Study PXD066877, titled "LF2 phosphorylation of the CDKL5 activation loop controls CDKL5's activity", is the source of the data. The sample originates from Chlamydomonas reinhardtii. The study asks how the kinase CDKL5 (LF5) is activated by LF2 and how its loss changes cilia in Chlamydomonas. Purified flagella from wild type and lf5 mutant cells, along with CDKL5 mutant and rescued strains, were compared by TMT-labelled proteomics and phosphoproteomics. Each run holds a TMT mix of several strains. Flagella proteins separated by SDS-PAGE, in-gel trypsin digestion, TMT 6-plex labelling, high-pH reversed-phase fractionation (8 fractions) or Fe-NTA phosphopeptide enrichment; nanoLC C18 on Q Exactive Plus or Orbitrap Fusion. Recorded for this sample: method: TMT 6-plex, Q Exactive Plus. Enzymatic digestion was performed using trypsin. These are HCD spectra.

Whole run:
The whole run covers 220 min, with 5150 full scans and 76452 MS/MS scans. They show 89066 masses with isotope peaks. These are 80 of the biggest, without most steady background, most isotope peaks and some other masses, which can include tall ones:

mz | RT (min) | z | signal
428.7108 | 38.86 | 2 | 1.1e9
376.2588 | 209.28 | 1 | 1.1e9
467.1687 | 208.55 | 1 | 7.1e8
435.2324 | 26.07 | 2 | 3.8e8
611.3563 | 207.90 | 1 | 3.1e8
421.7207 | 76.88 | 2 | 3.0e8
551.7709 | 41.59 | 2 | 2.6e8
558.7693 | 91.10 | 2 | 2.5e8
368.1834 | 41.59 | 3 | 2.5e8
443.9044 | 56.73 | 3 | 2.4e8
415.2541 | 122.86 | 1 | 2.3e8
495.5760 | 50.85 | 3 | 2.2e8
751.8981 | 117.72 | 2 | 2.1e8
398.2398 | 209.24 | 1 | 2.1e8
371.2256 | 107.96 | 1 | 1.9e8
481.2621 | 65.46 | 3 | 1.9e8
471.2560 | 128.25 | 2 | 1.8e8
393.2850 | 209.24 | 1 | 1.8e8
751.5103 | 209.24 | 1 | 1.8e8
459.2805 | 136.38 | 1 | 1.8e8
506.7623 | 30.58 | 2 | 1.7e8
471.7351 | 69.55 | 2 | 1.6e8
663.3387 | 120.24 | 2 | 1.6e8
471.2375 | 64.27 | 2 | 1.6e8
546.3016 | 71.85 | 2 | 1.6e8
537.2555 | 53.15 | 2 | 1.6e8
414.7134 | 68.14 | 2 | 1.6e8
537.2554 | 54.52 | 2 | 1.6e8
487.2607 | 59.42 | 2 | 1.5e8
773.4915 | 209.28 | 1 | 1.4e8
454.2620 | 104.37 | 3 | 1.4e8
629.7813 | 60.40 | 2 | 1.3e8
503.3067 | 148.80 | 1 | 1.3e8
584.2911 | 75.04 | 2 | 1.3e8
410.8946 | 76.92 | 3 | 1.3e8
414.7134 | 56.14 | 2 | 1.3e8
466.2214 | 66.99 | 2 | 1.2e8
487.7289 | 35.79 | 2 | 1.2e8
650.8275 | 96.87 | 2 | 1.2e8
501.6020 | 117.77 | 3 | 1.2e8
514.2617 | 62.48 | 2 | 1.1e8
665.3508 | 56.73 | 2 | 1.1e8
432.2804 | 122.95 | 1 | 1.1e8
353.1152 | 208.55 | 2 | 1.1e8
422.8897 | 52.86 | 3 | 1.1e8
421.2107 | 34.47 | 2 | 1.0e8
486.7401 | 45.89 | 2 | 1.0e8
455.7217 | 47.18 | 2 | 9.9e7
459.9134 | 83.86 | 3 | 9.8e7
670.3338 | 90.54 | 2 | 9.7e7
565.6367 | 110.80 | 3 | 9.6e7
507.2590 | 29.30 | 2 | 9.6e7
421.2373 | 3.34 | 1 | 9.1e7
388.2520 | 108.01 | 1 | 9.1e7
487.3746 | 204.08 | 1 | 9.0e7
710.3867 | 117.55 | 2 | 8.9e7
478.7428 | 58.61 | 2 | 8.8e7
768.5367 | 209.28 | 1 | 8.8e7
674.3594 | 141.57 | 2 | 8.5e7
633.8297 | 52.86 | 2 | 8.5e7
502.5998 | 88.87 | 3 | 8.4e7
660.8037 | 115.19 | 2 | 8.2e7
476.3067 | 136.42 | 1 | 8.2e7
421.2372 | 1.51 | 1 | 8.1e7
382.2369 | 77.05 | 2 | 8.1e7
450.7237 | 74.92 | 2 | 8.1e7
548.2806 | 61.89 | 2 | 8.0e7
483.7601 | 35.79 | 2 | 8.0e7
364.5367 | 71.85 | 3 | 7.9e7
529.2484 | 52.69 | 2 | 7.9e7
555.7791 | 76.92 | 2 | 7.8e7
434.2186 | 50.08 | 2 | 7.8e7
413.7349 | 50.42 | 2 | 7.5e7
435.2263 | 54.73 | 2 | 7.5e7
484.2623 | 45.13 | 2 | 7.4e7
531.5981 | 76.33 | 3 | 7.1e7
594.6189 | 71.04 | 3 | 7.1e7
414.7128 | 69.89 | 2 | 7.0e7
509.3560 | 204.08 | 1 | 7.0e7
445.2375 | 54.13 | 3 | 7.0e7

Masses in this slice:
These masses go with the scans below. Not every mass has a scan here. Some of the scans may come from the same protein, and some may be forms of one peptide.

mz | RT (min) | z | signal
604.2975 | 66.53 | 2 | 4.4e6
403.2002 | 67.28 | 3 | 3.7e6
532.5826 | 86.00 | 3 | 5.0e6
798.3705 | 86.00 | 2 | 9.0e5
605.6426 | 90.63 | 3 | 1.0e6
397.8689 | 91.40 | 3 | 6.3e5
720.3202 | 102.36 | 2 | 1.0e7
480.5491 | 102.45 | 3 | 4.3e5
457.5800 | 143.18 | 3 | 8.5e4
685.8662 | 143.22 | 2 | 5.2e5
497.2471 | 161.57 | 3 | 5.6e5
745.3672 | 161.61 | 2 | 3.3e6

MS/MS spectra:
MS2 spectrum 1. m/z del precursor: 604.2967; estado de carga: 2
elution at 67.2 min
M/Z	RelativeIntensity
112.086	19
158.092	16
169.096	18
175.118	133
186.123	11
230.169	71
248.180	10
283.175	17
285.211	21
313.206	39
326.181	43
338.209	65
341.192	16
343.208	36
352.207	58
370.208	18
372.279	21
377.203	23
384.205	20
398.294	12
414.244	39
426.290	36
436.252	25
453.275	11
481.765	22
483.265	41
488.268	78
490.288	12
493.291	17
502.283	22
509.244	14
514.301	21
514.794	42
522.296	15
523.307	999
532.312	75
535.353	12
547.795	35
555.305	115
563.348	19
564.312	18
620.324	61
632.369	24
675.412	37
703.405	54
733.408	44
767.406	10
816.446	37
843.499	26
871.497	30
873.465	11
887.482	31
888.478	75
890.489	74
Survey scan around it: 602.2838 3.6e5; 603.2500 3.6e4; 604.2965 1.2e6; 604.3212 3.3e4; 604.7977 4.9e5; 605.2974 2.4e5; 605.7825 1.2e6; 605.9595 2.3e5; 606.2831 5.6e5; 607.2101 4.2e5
Rank 1: [TMT6plex]-M[Oxidation]LHS[Phospho]APAR
Confidence in the match: almost certain
Protein: EF-hand domain-containing protein (CHLRE_01g051050v5, A8HNF2)
Peaks accounted for:
112.086 Imm-R-NH3
158.092 y1-NH3
175.118 y1
230.169 cleaved tag
326.181 y3-NH3
343.208 y3
377.203 b1
384.205 b5-H3PO4^2
414.244 y4
426.290 b2-CH4SO
483.265 y5-H3PO4
490.288 b2
555.305 precursor-H3PO4^2
563.348 b3-CH4SO
620.324 y6-H3PO4
733.408 y7-H3PO4
767.406 b5-H3PO4

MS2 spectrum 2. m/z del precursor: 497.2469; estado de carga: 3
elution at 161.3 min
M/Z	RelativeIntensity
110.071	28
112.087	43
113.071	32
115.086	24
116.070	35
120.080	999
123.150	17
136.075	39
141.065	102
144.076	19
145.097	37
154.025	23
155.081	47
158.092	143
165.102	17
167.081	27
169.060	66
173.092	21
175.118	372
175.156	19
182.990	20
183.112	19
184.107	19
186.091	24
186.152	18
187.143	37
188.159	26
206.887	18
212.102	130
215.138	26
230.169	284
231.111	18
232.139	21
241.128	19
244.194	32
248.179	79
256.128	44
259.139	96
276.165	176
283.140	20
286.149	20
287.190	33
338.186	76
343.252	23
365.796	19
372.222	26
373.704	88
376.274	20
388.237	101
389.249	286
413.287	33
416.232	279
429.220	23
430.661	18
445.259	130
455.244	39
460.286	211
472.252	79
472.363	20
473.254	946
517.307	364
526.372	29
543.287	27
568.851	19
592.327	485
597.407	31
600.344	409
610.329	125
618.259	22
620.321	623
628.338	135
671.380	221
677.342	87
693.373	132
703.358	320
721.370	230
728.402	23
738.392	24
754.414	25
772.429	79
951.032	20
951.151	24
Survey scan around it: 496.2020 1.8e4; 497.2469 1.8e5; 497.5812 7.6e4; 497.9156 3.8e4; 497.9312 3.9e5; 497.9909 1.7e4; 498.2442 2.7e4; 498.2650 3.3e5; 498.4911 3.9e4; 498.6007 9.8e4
Rank 1: [TMT6plex]-GEGFTAT[Phospho]GALTR
Confidence in the match: almost certain
Protein: EF-hand domain-containing protein (CHLRE_01g051050v5, A8HNF2)
Peaks accounted for:
112.087 Imm-R-NH3
120.080 Imm-F
145.097 int(TA-CO)
155.081 int(TA-H2O)
158.092 y1-NH3
173.092 int(TA)
175.118 y1
187.143 int(LT-CO)
215.138 int(LT)
230.169 cleaved tag
259.139 y2-NH3
276.165 y2
287.190 b1
372.222 y3-NH3
388.237 a2
389.249 y3
416.232 b2
445.259 a3
455.244 b3-H2O
460.286 y4
473.254 b3
517.307 y5
592.327 a4
600.344 y6-H3PO4
620.321 b4
671.380 y7-H3PO4
693.373 a5
703.358 b5-H2O
721.370 b5
772.429 y8-H3PO4

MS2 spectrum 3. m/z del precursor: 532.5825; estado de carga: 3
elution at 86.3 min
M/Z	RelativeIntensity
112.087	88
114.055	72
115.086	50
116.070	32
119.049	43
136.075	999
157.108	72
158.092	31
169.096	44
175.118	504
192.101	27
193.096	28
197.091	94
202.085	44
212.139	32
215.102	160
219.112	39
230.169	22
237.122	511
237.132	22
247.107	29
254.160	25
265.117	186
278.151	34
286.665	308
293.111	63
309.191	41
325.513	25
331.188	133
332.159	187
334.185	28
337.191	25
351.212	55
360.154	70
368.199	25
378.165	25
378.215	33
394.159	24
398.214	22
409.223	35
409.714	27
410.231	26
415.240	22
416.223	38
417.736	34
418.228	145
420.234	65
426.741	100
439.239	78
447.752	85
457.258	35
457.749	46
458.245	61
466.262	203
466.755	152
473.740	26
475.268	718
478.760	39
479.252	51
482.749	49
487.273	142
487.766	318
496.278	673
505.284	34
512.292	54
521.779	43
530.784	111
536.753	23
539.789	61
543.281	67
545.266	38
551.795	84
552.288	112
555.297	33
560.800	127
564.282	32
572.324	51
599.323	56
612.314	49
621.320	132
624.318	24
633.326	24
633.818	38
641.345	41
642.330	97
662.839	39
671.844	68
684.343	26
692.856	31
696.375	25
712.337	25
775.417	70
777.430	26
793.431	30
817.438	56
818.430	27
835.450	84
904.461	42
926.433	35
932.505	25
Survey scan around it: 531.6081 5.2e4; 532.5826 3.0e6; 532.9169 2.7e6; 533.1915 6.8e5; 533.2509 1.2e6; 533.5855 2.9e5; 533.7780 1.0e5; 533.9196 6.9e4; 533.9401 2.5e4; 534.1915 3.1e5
Rank 1: [Acetyl]-ATYEPPRS[Phospho]PGSRR
Confidence in the match: almost certain
Protein: EF-hand domain-containing protein (CHLRE_01g051050v5, A8HNF2)
Peaks accounted for:
112.087 Imm-R-NH3
114.055 b1
136.075 Imm-Y
157.108 y1-H2O
158.092 y1-NH3
175.118 y1
197.091 b2-H2O
215.102 b2
237.122 int(TY-CO)
247.107 int(TY-H2O)
254.160 int(PR)
265.117 int(TY)
278.151 y5-NH3^2
286.665 y5^2
293.111 int(YE)
351.212 int(PPR)
360.154 b3-H2O
378.165 b3
394.159 int(TYE)
398.214 int(PGSR)
447.752 y8-H3PO4^2
457.258 y4-H2O
458.245 y4-NH3
475.268 y4
496.278 y9-H3PO4^2
536.753 y9-NH3^2
545.266 y9^2
555.297 y5-NH3
560.800 y10-H3PO4^2
572.324 y5
641.345 y6-H3PO4
642.330 y11-H3PO4^2
692.856 y12-H3PO4^2
926.433 b8-H3PO4

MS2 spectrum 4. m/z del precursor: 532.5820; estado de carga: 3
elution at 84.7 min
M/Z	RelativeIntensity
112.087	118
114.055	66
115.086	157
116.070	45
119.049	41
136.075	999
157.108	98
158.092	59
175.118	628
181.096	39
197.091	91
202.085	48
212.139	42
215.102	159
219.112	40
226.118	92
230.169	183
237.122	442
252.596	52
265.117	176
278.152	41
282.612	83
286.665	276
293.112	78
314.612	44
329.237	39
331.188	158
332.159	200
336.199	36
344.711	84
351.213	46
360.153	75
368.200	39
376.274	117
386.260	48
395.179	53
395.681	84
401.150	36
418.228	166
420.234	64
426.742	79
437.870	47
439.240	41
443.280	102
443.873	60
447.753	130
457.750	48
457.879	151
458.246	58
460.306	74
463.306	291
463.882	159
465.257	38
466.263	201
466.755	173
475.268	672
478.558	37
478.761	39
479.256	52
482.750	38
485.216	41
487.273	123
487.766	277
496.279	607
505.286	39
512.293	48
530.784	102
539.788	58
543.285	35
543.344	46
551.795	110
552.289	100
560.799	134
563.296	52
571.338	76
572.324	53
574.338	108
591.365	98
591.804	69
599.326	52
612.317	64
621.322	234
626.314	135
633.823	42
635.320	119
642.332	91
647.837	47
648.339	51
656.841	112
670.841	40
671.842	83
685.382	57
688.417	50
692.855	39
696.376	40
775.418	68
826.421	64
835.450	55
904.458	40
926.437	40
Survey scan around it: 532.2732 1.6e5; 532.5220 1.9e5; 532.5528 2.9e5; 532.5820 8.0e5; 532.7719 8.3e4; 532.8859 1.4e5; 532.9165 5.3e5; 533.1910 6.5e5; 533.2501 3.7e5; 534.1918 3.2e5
Same precursor as scan 3, but 2 min earlier. The peaks in common include scan 3's b1, b2, y1, y4, y5 and y5^2.
Rank 1: [Acetyl]-ATYEPPRS[Phospho]PGSRR
Confidence in the match: highly likely
Protein: EF-hand domain-containing protein (CHLRE_01g051050v5, A8HNF2)
Peaks accounted for:
112.087 Imm-R-NH3
114.055 b1
136.075 Imm-Y
157.108 y1-H2O
158.092 y1-NH3
175.118 y1
197.091 b2-H2O
215.102 b2
278.152 y5-NH3^2
286.665 y5^2
351.213 int(PPR)
360.153 b3-H2O
447.753 y8-H3PO4^2
458.246 y4-NH3
475.268 y4
496.279 y9-H3PO4^2
560.799 y10-H3PO4^2
572.324 y5
642.332 y11-H3PO4^2
692.855 y12-H3PO4^2
926.437 b8-H3PO4

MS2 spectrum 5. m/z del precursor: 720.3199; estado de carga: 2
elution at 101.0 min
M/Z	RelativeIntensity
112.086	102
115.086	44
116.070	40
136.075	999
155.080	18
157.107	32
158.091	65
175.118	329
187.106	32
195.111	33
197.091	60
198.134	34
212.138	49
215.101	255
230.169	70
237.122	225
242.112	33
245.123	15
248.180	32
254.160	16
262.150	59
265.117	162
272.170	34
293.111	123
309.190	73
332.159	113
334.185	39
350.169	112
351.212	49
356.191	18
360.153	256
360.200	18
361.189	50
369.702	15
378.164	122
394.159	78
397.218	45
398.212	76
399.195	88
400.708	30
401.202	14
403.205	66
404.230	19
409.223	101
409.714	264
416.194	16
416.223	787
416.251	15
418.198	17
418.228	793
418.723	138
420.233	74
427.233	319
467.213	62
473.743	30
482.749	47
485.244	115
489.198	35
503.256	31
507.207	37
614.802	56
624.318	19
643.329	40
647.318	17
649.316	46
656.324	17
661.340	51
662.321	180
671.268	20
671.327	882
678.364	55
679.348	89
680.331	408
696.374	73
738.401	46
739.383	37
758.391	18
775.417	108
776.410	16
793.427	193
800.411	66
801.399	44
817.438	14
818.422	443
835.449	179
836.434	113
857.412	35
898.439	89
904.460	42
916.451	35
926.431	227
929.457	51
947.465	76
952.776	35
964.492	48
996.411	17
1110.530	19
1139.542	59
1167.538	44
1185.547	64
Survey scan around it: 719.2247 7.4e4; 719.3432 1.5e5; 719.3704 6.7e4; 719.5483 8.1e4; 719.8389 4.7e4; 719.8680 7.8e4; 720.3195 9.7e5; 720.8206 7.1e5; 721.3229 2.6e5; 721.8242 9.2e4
Relative to scan 4, this peptide measures about 156.10 Da lighter. Recurring here: scan 4's b2 and y1. Shifted by that mass: scan 4's y5 to 416.223 (y4 here).
Rank 1: [Acetyl]-ATYEPPRS[Phospho]PGSR
Confidence in the match: almost certain
Protein: EF-hand domain-containing protein (CHLRE_01g051050v5, A8HNF2)
Peaks accounted for:
112.086 Imm-R-NH3
136.075 Imm-Y
155.080 int(PG)
157.107 y1-H2O
158.091 y1-NH3
175.118 y1
187.106 a2
195.111 int(PP)
197.091 b2-H2O
215.101 b2
237.122 int(TY-CO)
242.112 int(PGS)
245.123 y2-NH3
254.160 int(PR)
262.150 y2
265.117 int(TY)
293.111 int(YE)
350.169 a3
351.212 int(PPR)
360.153 b3-H2O
369.702 y7-H3PO4^2
378.164 b3
394.159 int(TYE)
398.212 y4-H2O
399.195 y4-NH3
416.223 y4
418.228 y8-H3PO4^2
467.213 y8^2
482.749 y9-H3PO4^2
485.244 y5-H3PO4
489.198 b4-H2O
507.207 b4
614.802 y11-H3PO4^2
671.327 precursor-H3PO4^2
738.401 y7-H3PO4
835.449 y8-H3PO4
857.412 b7
926.431 b8-H3PO4
964.492 y9-H3PO4
1167.538 b11-H3PO4

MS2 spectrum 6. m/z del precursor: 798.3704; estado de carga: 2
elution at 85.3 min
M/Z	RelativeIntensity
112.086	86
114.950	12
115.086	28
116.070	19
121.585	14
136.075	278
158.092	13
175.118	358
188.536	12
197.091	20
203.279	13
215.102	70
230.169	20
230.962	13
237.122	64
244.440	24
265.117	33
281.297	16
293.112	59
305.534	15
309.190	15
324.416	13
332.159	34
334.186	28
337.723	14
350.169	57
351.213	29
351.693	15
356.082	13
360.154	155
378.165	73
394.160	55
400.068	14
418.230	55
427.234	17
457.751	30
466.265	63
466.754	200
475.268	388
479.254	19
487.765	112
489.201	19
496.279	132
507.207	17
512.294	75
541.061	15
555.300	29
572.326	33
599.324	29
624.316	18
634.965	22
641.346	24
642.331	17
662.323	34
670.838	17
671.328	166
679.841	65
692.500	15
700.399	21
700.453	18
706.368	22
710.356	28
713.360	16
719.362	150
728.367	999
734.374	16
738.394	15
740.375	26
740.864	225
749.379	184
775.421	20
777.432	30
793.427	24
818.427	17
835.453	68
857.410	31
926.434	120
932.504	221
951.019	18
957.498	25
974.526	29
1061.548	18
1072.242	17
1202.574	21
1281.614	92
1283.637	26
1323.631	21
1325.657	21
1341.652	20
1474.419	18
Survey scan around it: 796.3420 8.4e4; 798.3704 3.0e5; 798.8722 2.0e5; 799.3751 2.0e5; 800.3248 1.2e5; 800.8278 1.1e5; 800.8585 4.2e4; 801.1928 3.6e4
Same neutral mass as scan 3, at another charge. The peaks in common include that scan's b2, b3, y1, y4 and y5.
Rank 1: [Acetyl]-ATYEPPRS[Phospho]PGSRR
Confidence in the match: highly likely
Protein: EF-hand domain-containing protein (CHLRE_01g051050v5, A8HNF2)
Peaks accounted for:
112.086 Imm-R-NH3
136.075 Imm-Y
158.092 y1-NH3
175.118 y1
197.091 b2-H2O
215.102 b2
350.169 a3
351.213 int(PPR)
360.154 b3-H2O
378.165 b3
394.160 int(TYE)
475.268 y4
489.201 b4-H2O
496.279 y9-H3PO4^2
507.207 b4
555.300 y5-NH3
572.326 y5
641.346 y6-H3PO4
642.331 y11-H3PO4^2
662.323 b12-H3PO4^2
749.379 precursor-H3PO4^2
857.410 b7
926.434 b8-H3PO4
1323.631 b12-H3PO4

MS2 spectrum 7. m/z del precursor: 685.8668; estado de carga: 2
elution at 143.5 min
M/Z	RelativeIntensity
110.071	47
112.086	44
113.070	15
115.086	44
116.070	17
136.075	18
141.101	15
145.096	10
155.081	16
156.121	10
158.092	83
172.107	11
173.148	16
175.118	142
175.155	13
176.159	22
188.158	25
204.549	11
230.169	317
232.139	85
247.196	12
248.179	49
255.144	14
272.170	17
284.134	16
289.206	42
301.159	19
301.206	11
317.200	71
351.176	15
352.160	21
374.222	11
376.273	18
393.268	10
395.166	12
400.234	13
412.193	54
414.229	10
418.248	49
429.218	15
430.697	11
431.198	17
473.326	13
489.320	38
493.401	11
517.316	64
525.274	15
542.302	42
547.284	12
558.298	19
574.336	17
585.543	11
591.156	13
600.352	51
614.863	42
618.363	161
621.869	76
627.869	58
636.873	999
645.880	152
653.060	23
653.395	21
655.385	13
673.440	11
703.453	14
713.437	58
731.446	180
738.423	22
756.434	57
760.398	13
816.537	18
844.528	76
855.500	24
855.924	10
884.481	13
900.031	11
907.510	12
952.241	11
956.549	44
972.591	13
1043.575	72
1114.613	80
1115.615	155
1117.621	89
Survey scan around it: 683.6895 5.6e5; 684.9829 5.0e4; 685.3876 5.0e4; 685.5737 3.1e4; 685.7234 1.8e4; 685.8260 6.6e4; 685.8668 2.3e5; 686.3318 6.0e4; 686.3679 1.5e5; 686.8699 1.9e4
Rank 1: [TMT6plex]-STVTLIQS[Phospho]GR
Confidence in the match: almost certain
Protein: EF-hand domain-containing protein (CHLRE_01g051050v5, A8HNF2)
Peaks accounted for:
112.086 Imm-R-NH3
158.092 y1-NH3
175.118 y1
230.169 cleaved tag
232.139 y2
289.206 a1
301.159 y3-H3PO4
317.200 b1
400.234 b2-H2O
418.248 b2
429.218 y4-H3PO4
489.320 a3
517.316 b3
542.302 y5-H3PO4
600.352 b4-H2O
618.363 b4
636.873 precursor-H3PO4^2
655.385 y6-H3PO4
703.453 a5
713.437 b5-H2O
731.446 b5
756.434 y7-H3PO4
816.537 a6
844.528 b6
855.500 y8-H3PO4
956.549 y9-H3PO4
972.591 b7

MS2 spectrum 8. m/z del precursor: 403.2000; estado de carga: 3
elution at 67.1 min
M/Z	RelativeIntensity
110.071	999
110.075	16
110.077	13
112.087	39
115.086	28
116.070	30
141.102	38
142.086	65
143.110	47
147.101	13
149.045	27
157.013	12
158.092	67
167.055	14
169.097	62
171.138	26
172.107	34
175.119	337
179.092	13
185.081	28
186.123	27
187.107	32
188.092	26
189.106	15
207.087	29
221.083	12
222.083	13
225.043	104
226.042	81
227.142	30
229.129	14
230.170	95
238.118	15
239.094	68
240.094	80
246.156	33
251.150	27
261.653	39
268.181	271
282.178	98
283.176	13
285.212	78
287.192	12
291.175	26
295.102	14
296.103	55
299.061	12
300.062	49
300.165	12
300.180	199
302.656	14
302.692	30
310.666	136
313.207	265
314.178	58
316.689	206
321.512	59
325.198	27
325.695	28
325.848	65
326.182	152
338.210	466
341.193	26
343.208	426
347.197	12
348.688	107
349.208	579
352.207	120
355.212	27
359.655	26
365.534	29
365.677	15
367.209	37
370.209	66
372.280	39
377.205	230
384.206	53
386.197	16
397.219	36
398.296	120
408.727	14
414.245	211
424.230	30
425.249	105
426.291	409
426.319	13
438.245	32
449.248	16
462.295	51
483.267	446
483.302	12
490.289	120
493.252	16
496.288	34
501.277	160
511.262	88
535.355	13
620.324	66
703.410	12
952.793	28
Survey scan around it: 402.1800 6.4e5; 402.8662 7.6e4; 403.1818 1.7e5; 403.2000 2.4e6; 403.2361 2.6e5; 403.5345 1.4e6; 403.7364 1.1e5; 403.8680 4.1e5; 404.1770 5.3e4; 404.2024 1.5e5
Same neutral mass as scan 1, in a different charge state and at about the same time. Recurring here: scan 1's b1, b2, y1, y3 and y4.
Rank 1: [TMT6plex]-M[Oxidation]LHS[Phospho]APAR
Confidence in the match: almost certain
Protein: EF-hand domain-containing protein (CHLRE_01g051050v5, A8HNF2)
Peaks accounted for:
110.071 Imm-H
112.087 Imm-R-NH3
141.102 int(AP-CO)
158.092 y1-NH3
169.097 int(AP)
172.107 y3^2
175.119 y1
229.129 y2-NH3
230.170 cleaved tag
246.156 y2
251.150 int(LH)
310.666 y6-H3PO4^2
314.178 b3^2
325.198 y3-H2O
326.182 y3-NH3
343.208 y3
348.688 b4-H3PO4^2
349.208 a1
359.655 y6^2
367.209 y7-H3PO4^2
377.205 b1
384.206 b5-H3PO4^2
397.219 y4-NH3
414.245 y4
426.291 b2-CH4SO
462.295 a2
483.267 y5-H3PO4
490.289 b2
620.324 y6-H3PO4

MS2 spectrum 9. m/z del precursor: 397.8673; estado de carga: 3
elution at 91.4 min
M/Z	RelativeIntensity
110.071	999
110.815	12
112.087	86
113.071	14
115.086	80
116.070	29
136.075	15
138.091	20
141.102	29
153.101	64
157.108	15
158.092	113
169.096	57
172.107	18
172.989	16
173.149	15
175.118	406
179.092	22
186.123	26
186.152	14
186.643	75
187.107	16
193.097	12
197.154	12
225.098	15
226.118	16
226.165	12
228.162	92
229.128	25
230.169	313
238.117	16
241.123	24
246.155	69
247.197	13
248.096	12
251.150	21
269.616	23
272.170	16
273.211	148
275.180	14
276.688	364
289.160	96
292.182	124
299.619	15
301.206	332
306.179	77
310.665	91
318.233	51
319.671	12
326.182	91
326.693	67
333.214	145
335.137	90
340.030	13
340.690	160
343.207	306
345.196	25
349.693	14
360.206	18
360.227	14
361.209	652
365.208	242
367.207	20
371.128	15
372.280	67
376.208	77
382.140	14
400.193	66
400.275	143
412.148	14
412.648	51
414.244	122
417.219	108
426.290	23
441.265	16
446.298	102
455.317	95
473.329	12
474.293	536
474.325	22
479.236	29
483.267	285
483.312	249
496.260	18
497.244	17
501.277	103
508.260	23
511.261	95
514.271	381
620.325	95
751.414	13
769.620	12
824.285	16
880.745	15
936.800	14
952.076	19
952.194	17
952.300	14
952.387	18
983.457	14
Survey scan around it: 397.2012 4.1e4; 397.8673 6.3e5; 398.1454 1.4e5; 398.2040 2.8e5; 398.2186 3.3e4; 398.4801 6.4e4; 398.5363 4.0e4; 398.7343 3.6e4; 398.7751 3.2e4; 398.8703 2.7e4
Relative to scan 8, this peptide measures about 16.00 Da lighter. Recurring here: scan 8's y1, y2, y3, y3^2 and y4. Moved by the same mass, divided by the ion's charge: that scan's b1 to 361.209, b2 to 474.293, b3^2 to 306.179.
Rank 1: [TMT6plex]-MLHS[Phospho]APAR
Confidence in the match: almost certain
Protein: EF-hand domain-containing protein (CHLRE_01g051050v5, A8HNF2)
Peaks accounted for:
110.071 Imm-H
112.087 Imm-R-NH3
141.102 int(AP-CO)
157.108 y1-H2O
158.092 y1-NH3
169.096 int(AP)
172.107 y3^2
175.118 y1
229.128 y2-NH3
230.169 cleaved tag
246.155 y2
251.150 int(LH)
306.179 b3^2
310.665 y6-H3PO4^2
326.182 y3-NH3
333.214 a1
340.690 b4-H3PO4^2
343.207 y3
361.209 b1
365.208 precursor-H3PO4^3
367.207 y7-H3PO4^2
376.208 b5-H3PO4^2
414.244 y4
446.298 a2
474.293 b2
483.267 y5-H3PO4
620.325 y6-H3PO4
751.414 b5-H3PO4

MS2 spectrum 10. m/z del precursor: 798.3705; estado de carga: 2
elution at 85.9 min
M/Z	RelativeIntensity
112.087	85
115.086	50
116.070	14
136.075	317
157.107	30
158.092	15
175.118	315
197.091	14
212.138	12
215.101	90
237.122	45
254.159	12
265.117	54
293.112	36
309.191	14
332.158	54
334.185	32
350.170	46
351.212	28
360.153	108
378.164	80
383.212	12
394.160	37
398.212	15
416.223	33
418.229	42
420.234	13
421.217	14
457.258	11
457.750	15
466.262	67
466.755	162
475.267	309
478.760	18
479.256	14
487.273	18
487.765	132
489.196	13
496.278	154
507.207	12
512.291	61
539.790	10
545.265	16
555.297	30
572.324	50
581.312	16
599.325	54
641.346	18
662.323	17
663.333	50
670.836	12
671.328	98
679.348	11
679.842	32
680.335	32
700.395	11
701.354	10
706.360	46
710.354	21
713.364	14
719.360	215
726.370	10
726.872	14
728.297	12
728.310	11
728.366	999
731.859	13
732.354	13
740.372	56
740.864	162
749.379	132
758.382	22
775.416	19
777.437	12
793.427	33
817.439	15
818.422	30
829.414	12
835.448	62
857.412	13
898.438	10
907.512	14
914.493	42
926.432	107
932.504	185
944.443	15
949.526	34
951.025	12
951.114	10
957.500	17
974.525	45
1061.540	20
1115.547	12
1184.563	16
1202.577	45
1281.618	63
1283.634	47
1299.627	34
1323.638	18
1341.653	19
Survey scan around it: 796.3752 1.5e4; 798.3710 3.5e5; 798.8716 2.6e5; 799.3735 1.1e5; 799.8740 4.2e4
The same precursor as scan 6. Recurring here: that scan's b2, b3, b4, b7, y1, y4 and y5.
Rank 1: [Acetyl]-ATYEPPRS[Phospho]PGSRR
Confidence in the match: highly likely
Protein: EF-hand domain-containing protein (CHLRE_01g051050v5, A8HNF2)
Peaks accounted for:
112.087 Imm-R-NH3
136.075 Imm-Y
157.107 y1-H2O
158.092 y1-NH3
175.118 y1
197.091 b2-H2O
215.101 b2
350.170 a3
351.212 int(PPR)
360.153 b3-H2O
378.164 b3
394.160 int(TYE)
398.212 int(PGSR)
457.258 y4-H2O
475.267 y4
489.196 b4-H2O
496.278 y9-H3PO4^2
507.207 b4
545.265 y9^2
555.297 y5-NH3
572.324 y5
641.346 y6-H3PO4
662.323 b12-H3PO4^2
749.379 precursor-H3PO4^2
829.414 a7
857.412 b7
926.432 b8-H3PO4
1323.638 b12-H3PO4

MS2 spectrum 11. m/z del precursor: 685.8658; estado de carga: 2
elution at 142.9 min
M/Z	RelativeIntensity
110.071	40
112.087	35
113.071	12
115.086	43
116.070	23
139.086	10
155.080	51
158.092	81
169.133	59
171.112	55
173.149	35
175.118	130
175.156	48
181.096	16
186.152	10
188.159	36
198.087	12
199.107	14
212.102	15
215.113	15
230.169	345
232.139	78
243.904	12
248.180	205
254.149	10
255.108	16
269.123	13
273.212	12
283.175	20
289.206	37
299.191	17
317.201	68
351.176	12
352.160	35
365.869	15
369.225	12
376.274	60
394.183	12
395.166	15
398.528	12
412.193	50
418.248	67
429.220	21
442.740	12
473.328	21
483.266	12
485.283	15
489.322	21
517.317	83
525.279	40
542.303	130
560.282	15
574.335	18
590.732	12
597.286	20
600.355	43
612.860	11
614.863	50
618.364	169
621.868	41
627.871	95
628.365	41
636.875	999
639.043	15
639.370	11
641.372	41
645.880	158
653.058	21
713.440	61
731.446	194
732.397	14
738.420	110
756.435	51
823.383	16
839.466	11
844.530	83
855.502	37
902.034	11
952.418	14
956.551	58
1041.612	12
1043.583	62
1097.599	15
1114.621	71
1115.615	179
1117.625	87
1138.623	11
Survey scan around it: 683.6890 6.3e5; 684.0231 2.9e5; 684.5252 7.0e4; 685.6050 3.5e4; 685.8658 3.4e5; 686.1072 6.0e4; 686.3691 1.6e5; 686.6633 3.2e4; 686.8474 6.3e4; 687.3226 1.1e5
Same precursor as scan 7. Shared peaks include scan 7's b1, b2, b3, b4, b5, b6, y1 and y2.
Rank 1: [TMT6plex]-STVTLIQS[Phospho]GR
Confidence in the match: almost certain
Protein: EF-hand domain-containing protein (CHLRE_01g051050v5, A8HNF2)
Peaks accounted for:
112.087 Imm-R-NH3
158.092 y1-NH3
175.118 y1
215.113 y2-NH3
230.169 cleaved tag
232.139 y2
289.206 a1
317.201 b1
418.248 b2
429.220 y4-H3PO4
489.322 a3
517.317 b3
542.303 y5-H3PO4
600.355 b4-H2O
618.364 b4
636.875 precursor-H3PO4^2
713.440 b5-H2O
731.446 b5
756.435 y7-H3PO4
844.530 b6
855.502 y8-H3PO4
956.551 y9-H3PO4
1041.612 b8-H3PO4

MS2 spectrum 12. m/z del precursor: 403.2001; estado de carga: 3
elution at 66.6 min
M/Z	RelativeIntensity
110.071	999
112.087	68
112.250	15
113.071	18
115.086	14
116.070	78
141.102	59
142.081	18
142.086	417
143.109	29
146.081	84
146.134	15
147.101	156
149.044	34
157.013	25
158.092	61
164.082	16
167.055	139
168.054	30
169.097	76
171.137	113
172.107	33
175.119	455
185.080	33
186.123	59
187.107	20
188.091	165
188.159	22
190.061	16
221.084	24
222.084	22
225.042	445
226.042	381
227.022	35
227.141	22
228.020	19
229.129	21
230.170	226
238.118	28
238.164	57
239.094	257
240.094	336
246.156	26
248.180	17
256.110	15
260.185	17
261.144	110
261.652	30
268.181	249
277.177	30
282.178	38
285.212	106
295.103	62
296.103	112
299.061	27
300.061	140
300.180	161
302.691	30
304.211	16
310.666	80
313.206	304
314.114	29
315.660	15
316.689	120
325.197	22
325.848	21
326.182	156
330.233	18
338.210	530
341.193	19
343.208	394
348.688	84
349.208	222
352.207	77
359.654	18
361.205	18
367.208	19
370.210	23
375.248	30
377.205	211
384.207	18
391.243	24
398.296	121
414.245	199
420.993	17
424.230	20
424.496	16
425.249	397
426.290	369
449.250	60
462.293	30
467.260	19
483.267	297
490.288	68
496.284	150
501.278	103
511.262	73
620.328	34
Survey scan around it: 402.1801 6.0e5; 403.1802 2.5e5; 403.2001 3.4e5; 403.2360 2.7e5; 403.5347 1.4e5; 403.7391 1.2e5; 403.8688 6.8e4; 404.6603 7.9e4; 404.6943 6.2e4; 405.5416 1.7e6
The same precursor as scan 8. Recurring here: that scan's b1, b2, y1, y2, y3, y3^2, y4 and y6^2.
Rank 1: [TMT6plex]-M[Oxidation]LHS[Phospho]APAR
Confidence in the match: almost certain
Protein: EF-hand domain-containing protein (CHLRE_01g051050v5, A8HNF2)
Peaks accounted for:
110.071 Imm-H
112.087 Imm-R-NH3
158.092 y1-NH3
172.107 y3^2
175.119 y1
229.129 y2-NH3
230.170 cleaved tag
246.156 y2
310.666 y6-H3PO4^2
325.197 y3-H2O
326.182 y3-NH3
343.208 y3
348.688 b4-H3PO4^2
349.208 a1
359.654 y6^2
367.208 y7-H3PO4^2
377.205 b1
384.207 b5-H3PO4^2
414.245 y4
426.290 b2-CH4SO
462.293 a2
483.267 y5-H3PO4
490.288 b2
620.328 y6-H3PO4

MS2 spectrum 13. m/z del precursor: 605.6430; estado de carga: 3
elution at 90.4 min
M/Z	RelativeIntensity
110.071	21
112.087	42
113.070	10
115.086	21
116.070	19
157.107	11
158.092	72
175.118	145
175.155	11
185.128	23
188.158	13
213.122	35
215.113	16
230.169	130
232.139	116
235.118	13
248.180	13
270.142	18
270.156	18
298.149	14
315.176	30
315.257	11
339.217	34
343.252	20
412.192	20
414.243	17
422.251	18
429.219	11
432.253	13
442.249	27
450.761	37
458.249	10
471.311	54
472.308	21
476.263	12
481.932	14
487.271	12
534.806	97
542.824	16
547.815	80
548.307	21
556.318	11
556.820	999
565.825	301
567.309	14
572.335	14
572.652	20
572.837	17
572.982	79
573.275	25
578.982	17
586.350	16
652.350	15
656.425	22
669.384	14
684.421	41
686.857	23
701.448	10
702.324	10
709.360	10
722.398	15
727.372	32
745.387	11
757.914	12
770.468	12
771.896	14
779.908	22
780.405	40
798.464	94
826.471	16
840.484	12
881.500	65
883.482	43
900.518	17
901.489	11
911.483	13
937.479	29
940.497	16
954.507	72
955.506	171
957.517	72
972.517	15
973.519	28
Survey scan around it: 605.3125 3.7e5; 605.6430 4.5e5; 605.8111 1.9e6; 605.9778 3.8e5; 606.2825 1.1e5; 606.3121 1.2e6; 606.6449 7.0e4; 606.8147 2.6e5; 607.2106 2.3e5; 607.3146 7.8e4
Rank 1: [TMT6plex]-LQPHERPTDS[Phospho]VAR
Confidence in the match: more likely than not
Runners-up: [TMT6plex]-LQPHERPT[Phospho]DSVAR - less likely
Localization is not certain.
Protein: EF-hand domain-containing protein (CHLRE_01g051050v5, A8HNF2)
Fragments explained for the first candidate:
110.071 Imm-H
112.087 Imm-R-NH3
157.107 y1-H2O
158.092 y1-NH3
175.118 y1
230.169 cleaved tag
315.257 a1
343.252 b1
414.243 y4-H3PO4
442.249 y8-H3PO4^2
471.311 b2
487.271 b6-NH3^2
572.982 precursor-H3PO4^3
652.350 b9^2
686.857 b10-H3PO4^2
727.372 y7-H3PO4
883.482 y8-H3PO4

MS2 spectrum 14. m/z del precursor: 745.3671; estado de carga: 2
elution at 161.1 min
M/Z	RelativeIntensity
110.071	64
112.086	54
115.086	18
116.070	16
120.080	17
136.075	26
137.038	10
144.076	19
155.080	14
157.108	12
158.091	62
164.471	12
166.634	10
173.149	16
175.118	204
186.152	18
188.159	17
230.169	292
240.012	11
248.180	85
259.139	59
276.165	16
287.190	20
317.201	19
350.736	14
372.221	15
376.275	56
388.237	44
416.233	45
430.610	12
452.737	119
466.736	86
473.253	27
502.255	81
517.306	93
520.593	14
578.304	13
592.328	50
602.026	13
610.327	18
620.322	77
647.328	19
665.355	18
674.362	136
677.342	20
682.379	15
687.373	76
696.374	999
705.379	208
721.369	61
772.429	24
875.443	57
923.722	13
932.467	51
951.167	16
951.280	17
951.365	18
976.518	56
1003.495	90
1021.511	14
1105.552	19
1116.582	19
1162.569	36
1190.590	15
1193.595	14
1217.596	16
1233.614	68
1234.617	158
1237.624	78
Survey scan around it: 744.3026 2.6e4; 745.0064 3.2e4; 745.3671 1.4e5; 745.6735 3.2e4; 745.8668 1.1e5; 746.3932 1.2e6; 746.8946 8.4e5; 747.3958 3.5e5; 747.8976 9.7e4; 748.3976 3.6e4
The same neutral mass as scan 2, at another charge and at about the same time. Shared peaks include that scan's b1, b2, b3, b4, b5, y1, y2 and y5.
Rank 1: [TMT6plex]-GEGFTAT[Phospho]GALTR
Confidence in the match: highly likely
Protein: EF-hand domain-containing protein (CHLRE_01g051050v5, A8HNF2)
Peaks accounted for:
112.086 Imm-R-NH3
120.080 Imm-F
157.108 y1-H2O
158.091 y1-NH3
175.118 y1
230.169 cleaved tag
259.139 y2-NH3
276.165 y2
287.190 b1
372.221 y3-NH3
388.237 a2
416.233 b2
473.253 b3
517.306 y5
592.328 a4
620.322 b4
696.374 precursor-H3PO4^2
721.369 b5
772.429 y8-H3PO4
875.443 b7-H3PO4
932.467 b8-H3PO4
976.518 y10-H3PO4
1003.495 b9-H3PO4
1105.552 y11-H3PO4
1116.582 b10-H3PO4

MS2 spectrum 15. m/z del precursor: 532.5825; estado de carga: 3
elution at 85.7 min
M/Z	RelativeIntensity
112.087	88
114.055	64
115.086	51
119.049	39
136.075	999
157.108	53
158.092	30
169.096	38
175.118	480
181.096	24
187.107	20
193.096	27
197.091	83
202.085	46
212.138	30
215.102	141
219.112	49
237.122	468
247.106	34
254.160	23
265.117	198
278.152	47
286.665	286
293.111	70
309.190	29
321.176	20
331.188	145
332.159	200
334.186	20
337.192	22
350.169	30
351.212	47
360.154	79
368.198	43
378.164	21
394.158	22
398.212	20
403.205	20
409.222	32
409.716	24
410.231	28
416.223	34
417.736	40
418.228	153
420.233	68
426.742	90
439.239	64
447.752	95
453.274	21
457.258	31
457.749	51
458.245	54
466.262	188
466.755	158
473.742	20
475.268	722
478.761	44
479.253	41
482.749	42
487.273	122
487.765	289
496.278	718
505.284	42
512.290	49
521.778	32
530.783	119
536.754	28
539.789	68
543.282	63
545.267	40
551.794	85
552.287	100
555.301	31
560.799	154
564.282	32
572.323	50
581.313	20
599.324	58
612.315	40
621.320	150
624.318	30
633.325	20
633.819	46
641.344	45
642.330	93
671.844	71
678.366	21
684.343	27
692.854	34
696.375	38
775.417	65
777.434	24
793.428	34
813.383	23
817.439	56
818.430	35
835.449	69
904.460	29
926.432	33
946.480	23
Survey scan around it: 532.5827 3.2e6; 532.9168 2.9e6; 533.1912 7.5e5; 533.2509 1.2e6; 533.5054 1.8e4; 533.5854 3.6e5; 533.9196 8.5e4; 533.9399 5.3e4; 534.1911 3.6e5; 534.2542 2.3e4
Same precursor as scan 3. Recurring here: that scan's b1, b2, b3, y1, y4, y5, y5^2 and y9^2.
Rank 1: [Acetyl]-ATYEPPRS[Phospho]PGSRR
Confidence in the match: almost certain
Protein: EF-hand domain-containing protein (CHLRE_01g051050v5, A8HNF2)
Peaks accounted for:
112.087 Imm-R-NH3
114.055 b1
136.075 Imm-Y
157.108 y1-H2O
158.092 y1-NH3
175.118 y1
187.107 a2
197.091 b2-H2O
215.102 b2
237.122 int(TY-CO)
247.106 int(TY-H2O)
254.160 int(PR)
265.117 int(TY)
278.152 y5-NH3^2
286.665 y5^2
293.111 int(YE)
321.176 y6-H3PO4^2
350.169 a3
351.212 int(PPR)
360.154 b3-H2O
378.164 b3
394.158 int(TYE)
398.212 int(PGSR)
447.752 y8-H3PO4^2
457.258 y4-H2O
458.245 y4-NH3
475.268 y4
496.278 y9-H3PO4^2
536.754 y9-NH3^2
545.267 y9^2
555.301 y5-NH3
560.799 y10-H3PO4^2
572.323 y5
641.344 y6-H3PO4
642.330 y11-H3PO4^2
692.854 y12-H3PO4^2
926.432 b8-H3PO4

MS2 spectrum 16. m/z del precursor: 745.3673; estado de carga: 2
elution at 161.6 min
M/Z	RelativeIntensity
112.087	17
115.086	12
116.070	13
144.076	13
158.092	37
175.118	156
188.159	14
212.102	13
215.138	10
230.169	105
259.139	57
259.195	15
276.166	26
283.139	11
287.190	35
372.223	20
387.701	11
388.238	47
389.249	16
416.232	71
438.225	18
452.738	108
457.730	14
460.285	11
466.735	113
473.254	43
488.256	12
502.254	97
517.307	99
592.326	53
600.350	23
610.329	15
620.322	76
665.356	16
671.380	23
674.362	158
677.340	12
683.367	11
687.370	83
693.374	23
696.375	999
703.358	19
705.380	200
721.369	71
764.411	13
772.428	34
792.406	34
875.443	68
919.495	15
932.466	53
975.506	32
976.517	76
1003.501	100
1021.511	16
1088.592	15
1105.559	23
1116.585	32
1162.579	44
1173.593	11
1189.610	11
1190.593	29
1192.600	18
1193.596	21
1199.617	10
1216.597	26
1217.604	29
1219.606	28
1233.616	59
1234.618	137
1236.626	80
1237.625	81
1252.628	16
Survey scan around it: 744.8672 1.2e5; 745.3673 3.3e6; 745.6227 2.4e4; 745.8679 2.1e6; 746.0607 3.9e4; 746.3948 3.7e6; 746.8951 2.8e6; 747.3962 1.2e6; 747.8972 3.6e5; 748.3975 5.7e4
The same precursor as scan 14. The peaks in common include scan 14's b1, b2, b3, b4, b5, y1, y2 and y5.
Rank 1: [TMT6plex]-GEGFTAT[Phospho]GALTR
Confidence in the match: almost certain
Protein: EF-hand domain-containing protein (CHLRE_01g051050v5, A8HNF2)
Peaks accounted for:
112.087 Imm-R-NH3
158.092 y1-NH3
175.118 y1
215.138 int(LT)
230.169 cleaved tag
259.139 y2-NH3
259.195 a1
276.166 y2
287.190 b1
372.223 y3-NH3
388.238 a2
389.249 y3
416.232 b2
460.285 y4
473.254 b3
517.307 y5
592.326 a4
600.350 y6-H3PO4
620.322 b4
671.380 y7-H3PO4
693.374 a5
696.375 precursor-H3PO4^2
703.358 b5-H2O
721.369 b5
764.411 a6
772.428 y8-H3PO4
792.406 b6
875.443 b7-H3PO4
919.495 y9-H3PO4
932.466 b8-H3PO4
976.517 y10-H3PO4
1003.501 b9-H3PO4
1105.559 y11-H3PO4
1116.585 b10-H3PO4

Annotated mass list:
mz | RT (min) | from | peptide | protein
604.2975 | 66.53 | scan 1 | [TMT6plex]-M[Oxidation]LHS[Phospho]APAR | EF-hand domain-containing protein (A8HNF2)
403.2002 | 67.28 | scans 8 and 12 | [TMT6plex]-M[Oxidation]LHS[Phospho]APAR | EF-hand domain-containing protein (A8HNF2)
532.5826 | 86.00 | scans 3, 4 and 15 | [Acetyl]-ATYEPPRS[Phospho]PGSRR | EF-hand domain-containing protein (A8HNF2)
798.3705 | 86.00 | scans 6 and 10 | [Acetyl]-ATYEPPRS[Phospho]PGSRR | EF-hand domain-containing protein (A8HNF2)
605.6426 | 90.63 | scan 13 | [TMT6plex]-LQPHERPTDS[Phospho]VAR (site uncertain) | EF-hand domain-containing protein (A8HNF2)
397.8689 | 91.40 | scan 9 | [TMT6plex]-MLHS[Phospho]APAR | EF-hand domain-containing protein (A8HNF2)
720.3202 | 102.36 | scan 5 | [Acetyl]-ATYEPPRS[Phospho]PGSR | EF-hand domain-containing protein (A8HNF2)
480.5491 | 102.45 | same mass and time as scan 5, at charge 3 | [Acetyl]-ATYEPPRS[Phospho]PGSR | EF-hand domain-containing protein (A8HNF2)
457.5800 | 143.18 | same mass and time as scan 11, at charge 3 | [TMT6plex]-STVTLIQS[Phospho]GR | EF-hand domain-containing protein (A8HNF2)
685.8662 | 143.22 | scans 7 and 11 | [TMT6plex]-STVTLIQS[Phospho]GR | EF-hand domain-containing protein (A8HNF2)
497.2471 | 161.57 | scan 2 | [TMT6plex]-GEGFTAT[Phospho]GALTR | EF-hand domain-containing protein (A8HNF2)
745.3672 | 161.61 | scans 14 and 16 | [TMT6plex]-GEGFTAT[Phospho]GALTR | EF-hand domain-containing protein (A8HNF2)

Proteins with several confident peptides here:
- Scans 1, 2, 3, 4, 5, 6, 7, 8, 9, 10, 11, 12, 13, 14, 15 and 16: 6 peptides of EF-hand domain-containing protein (CHLRE_01g051050v5, A8HNF2). These scans cover residues 2-14, 39-48, 52-64 and 422-441 of its 758 residues.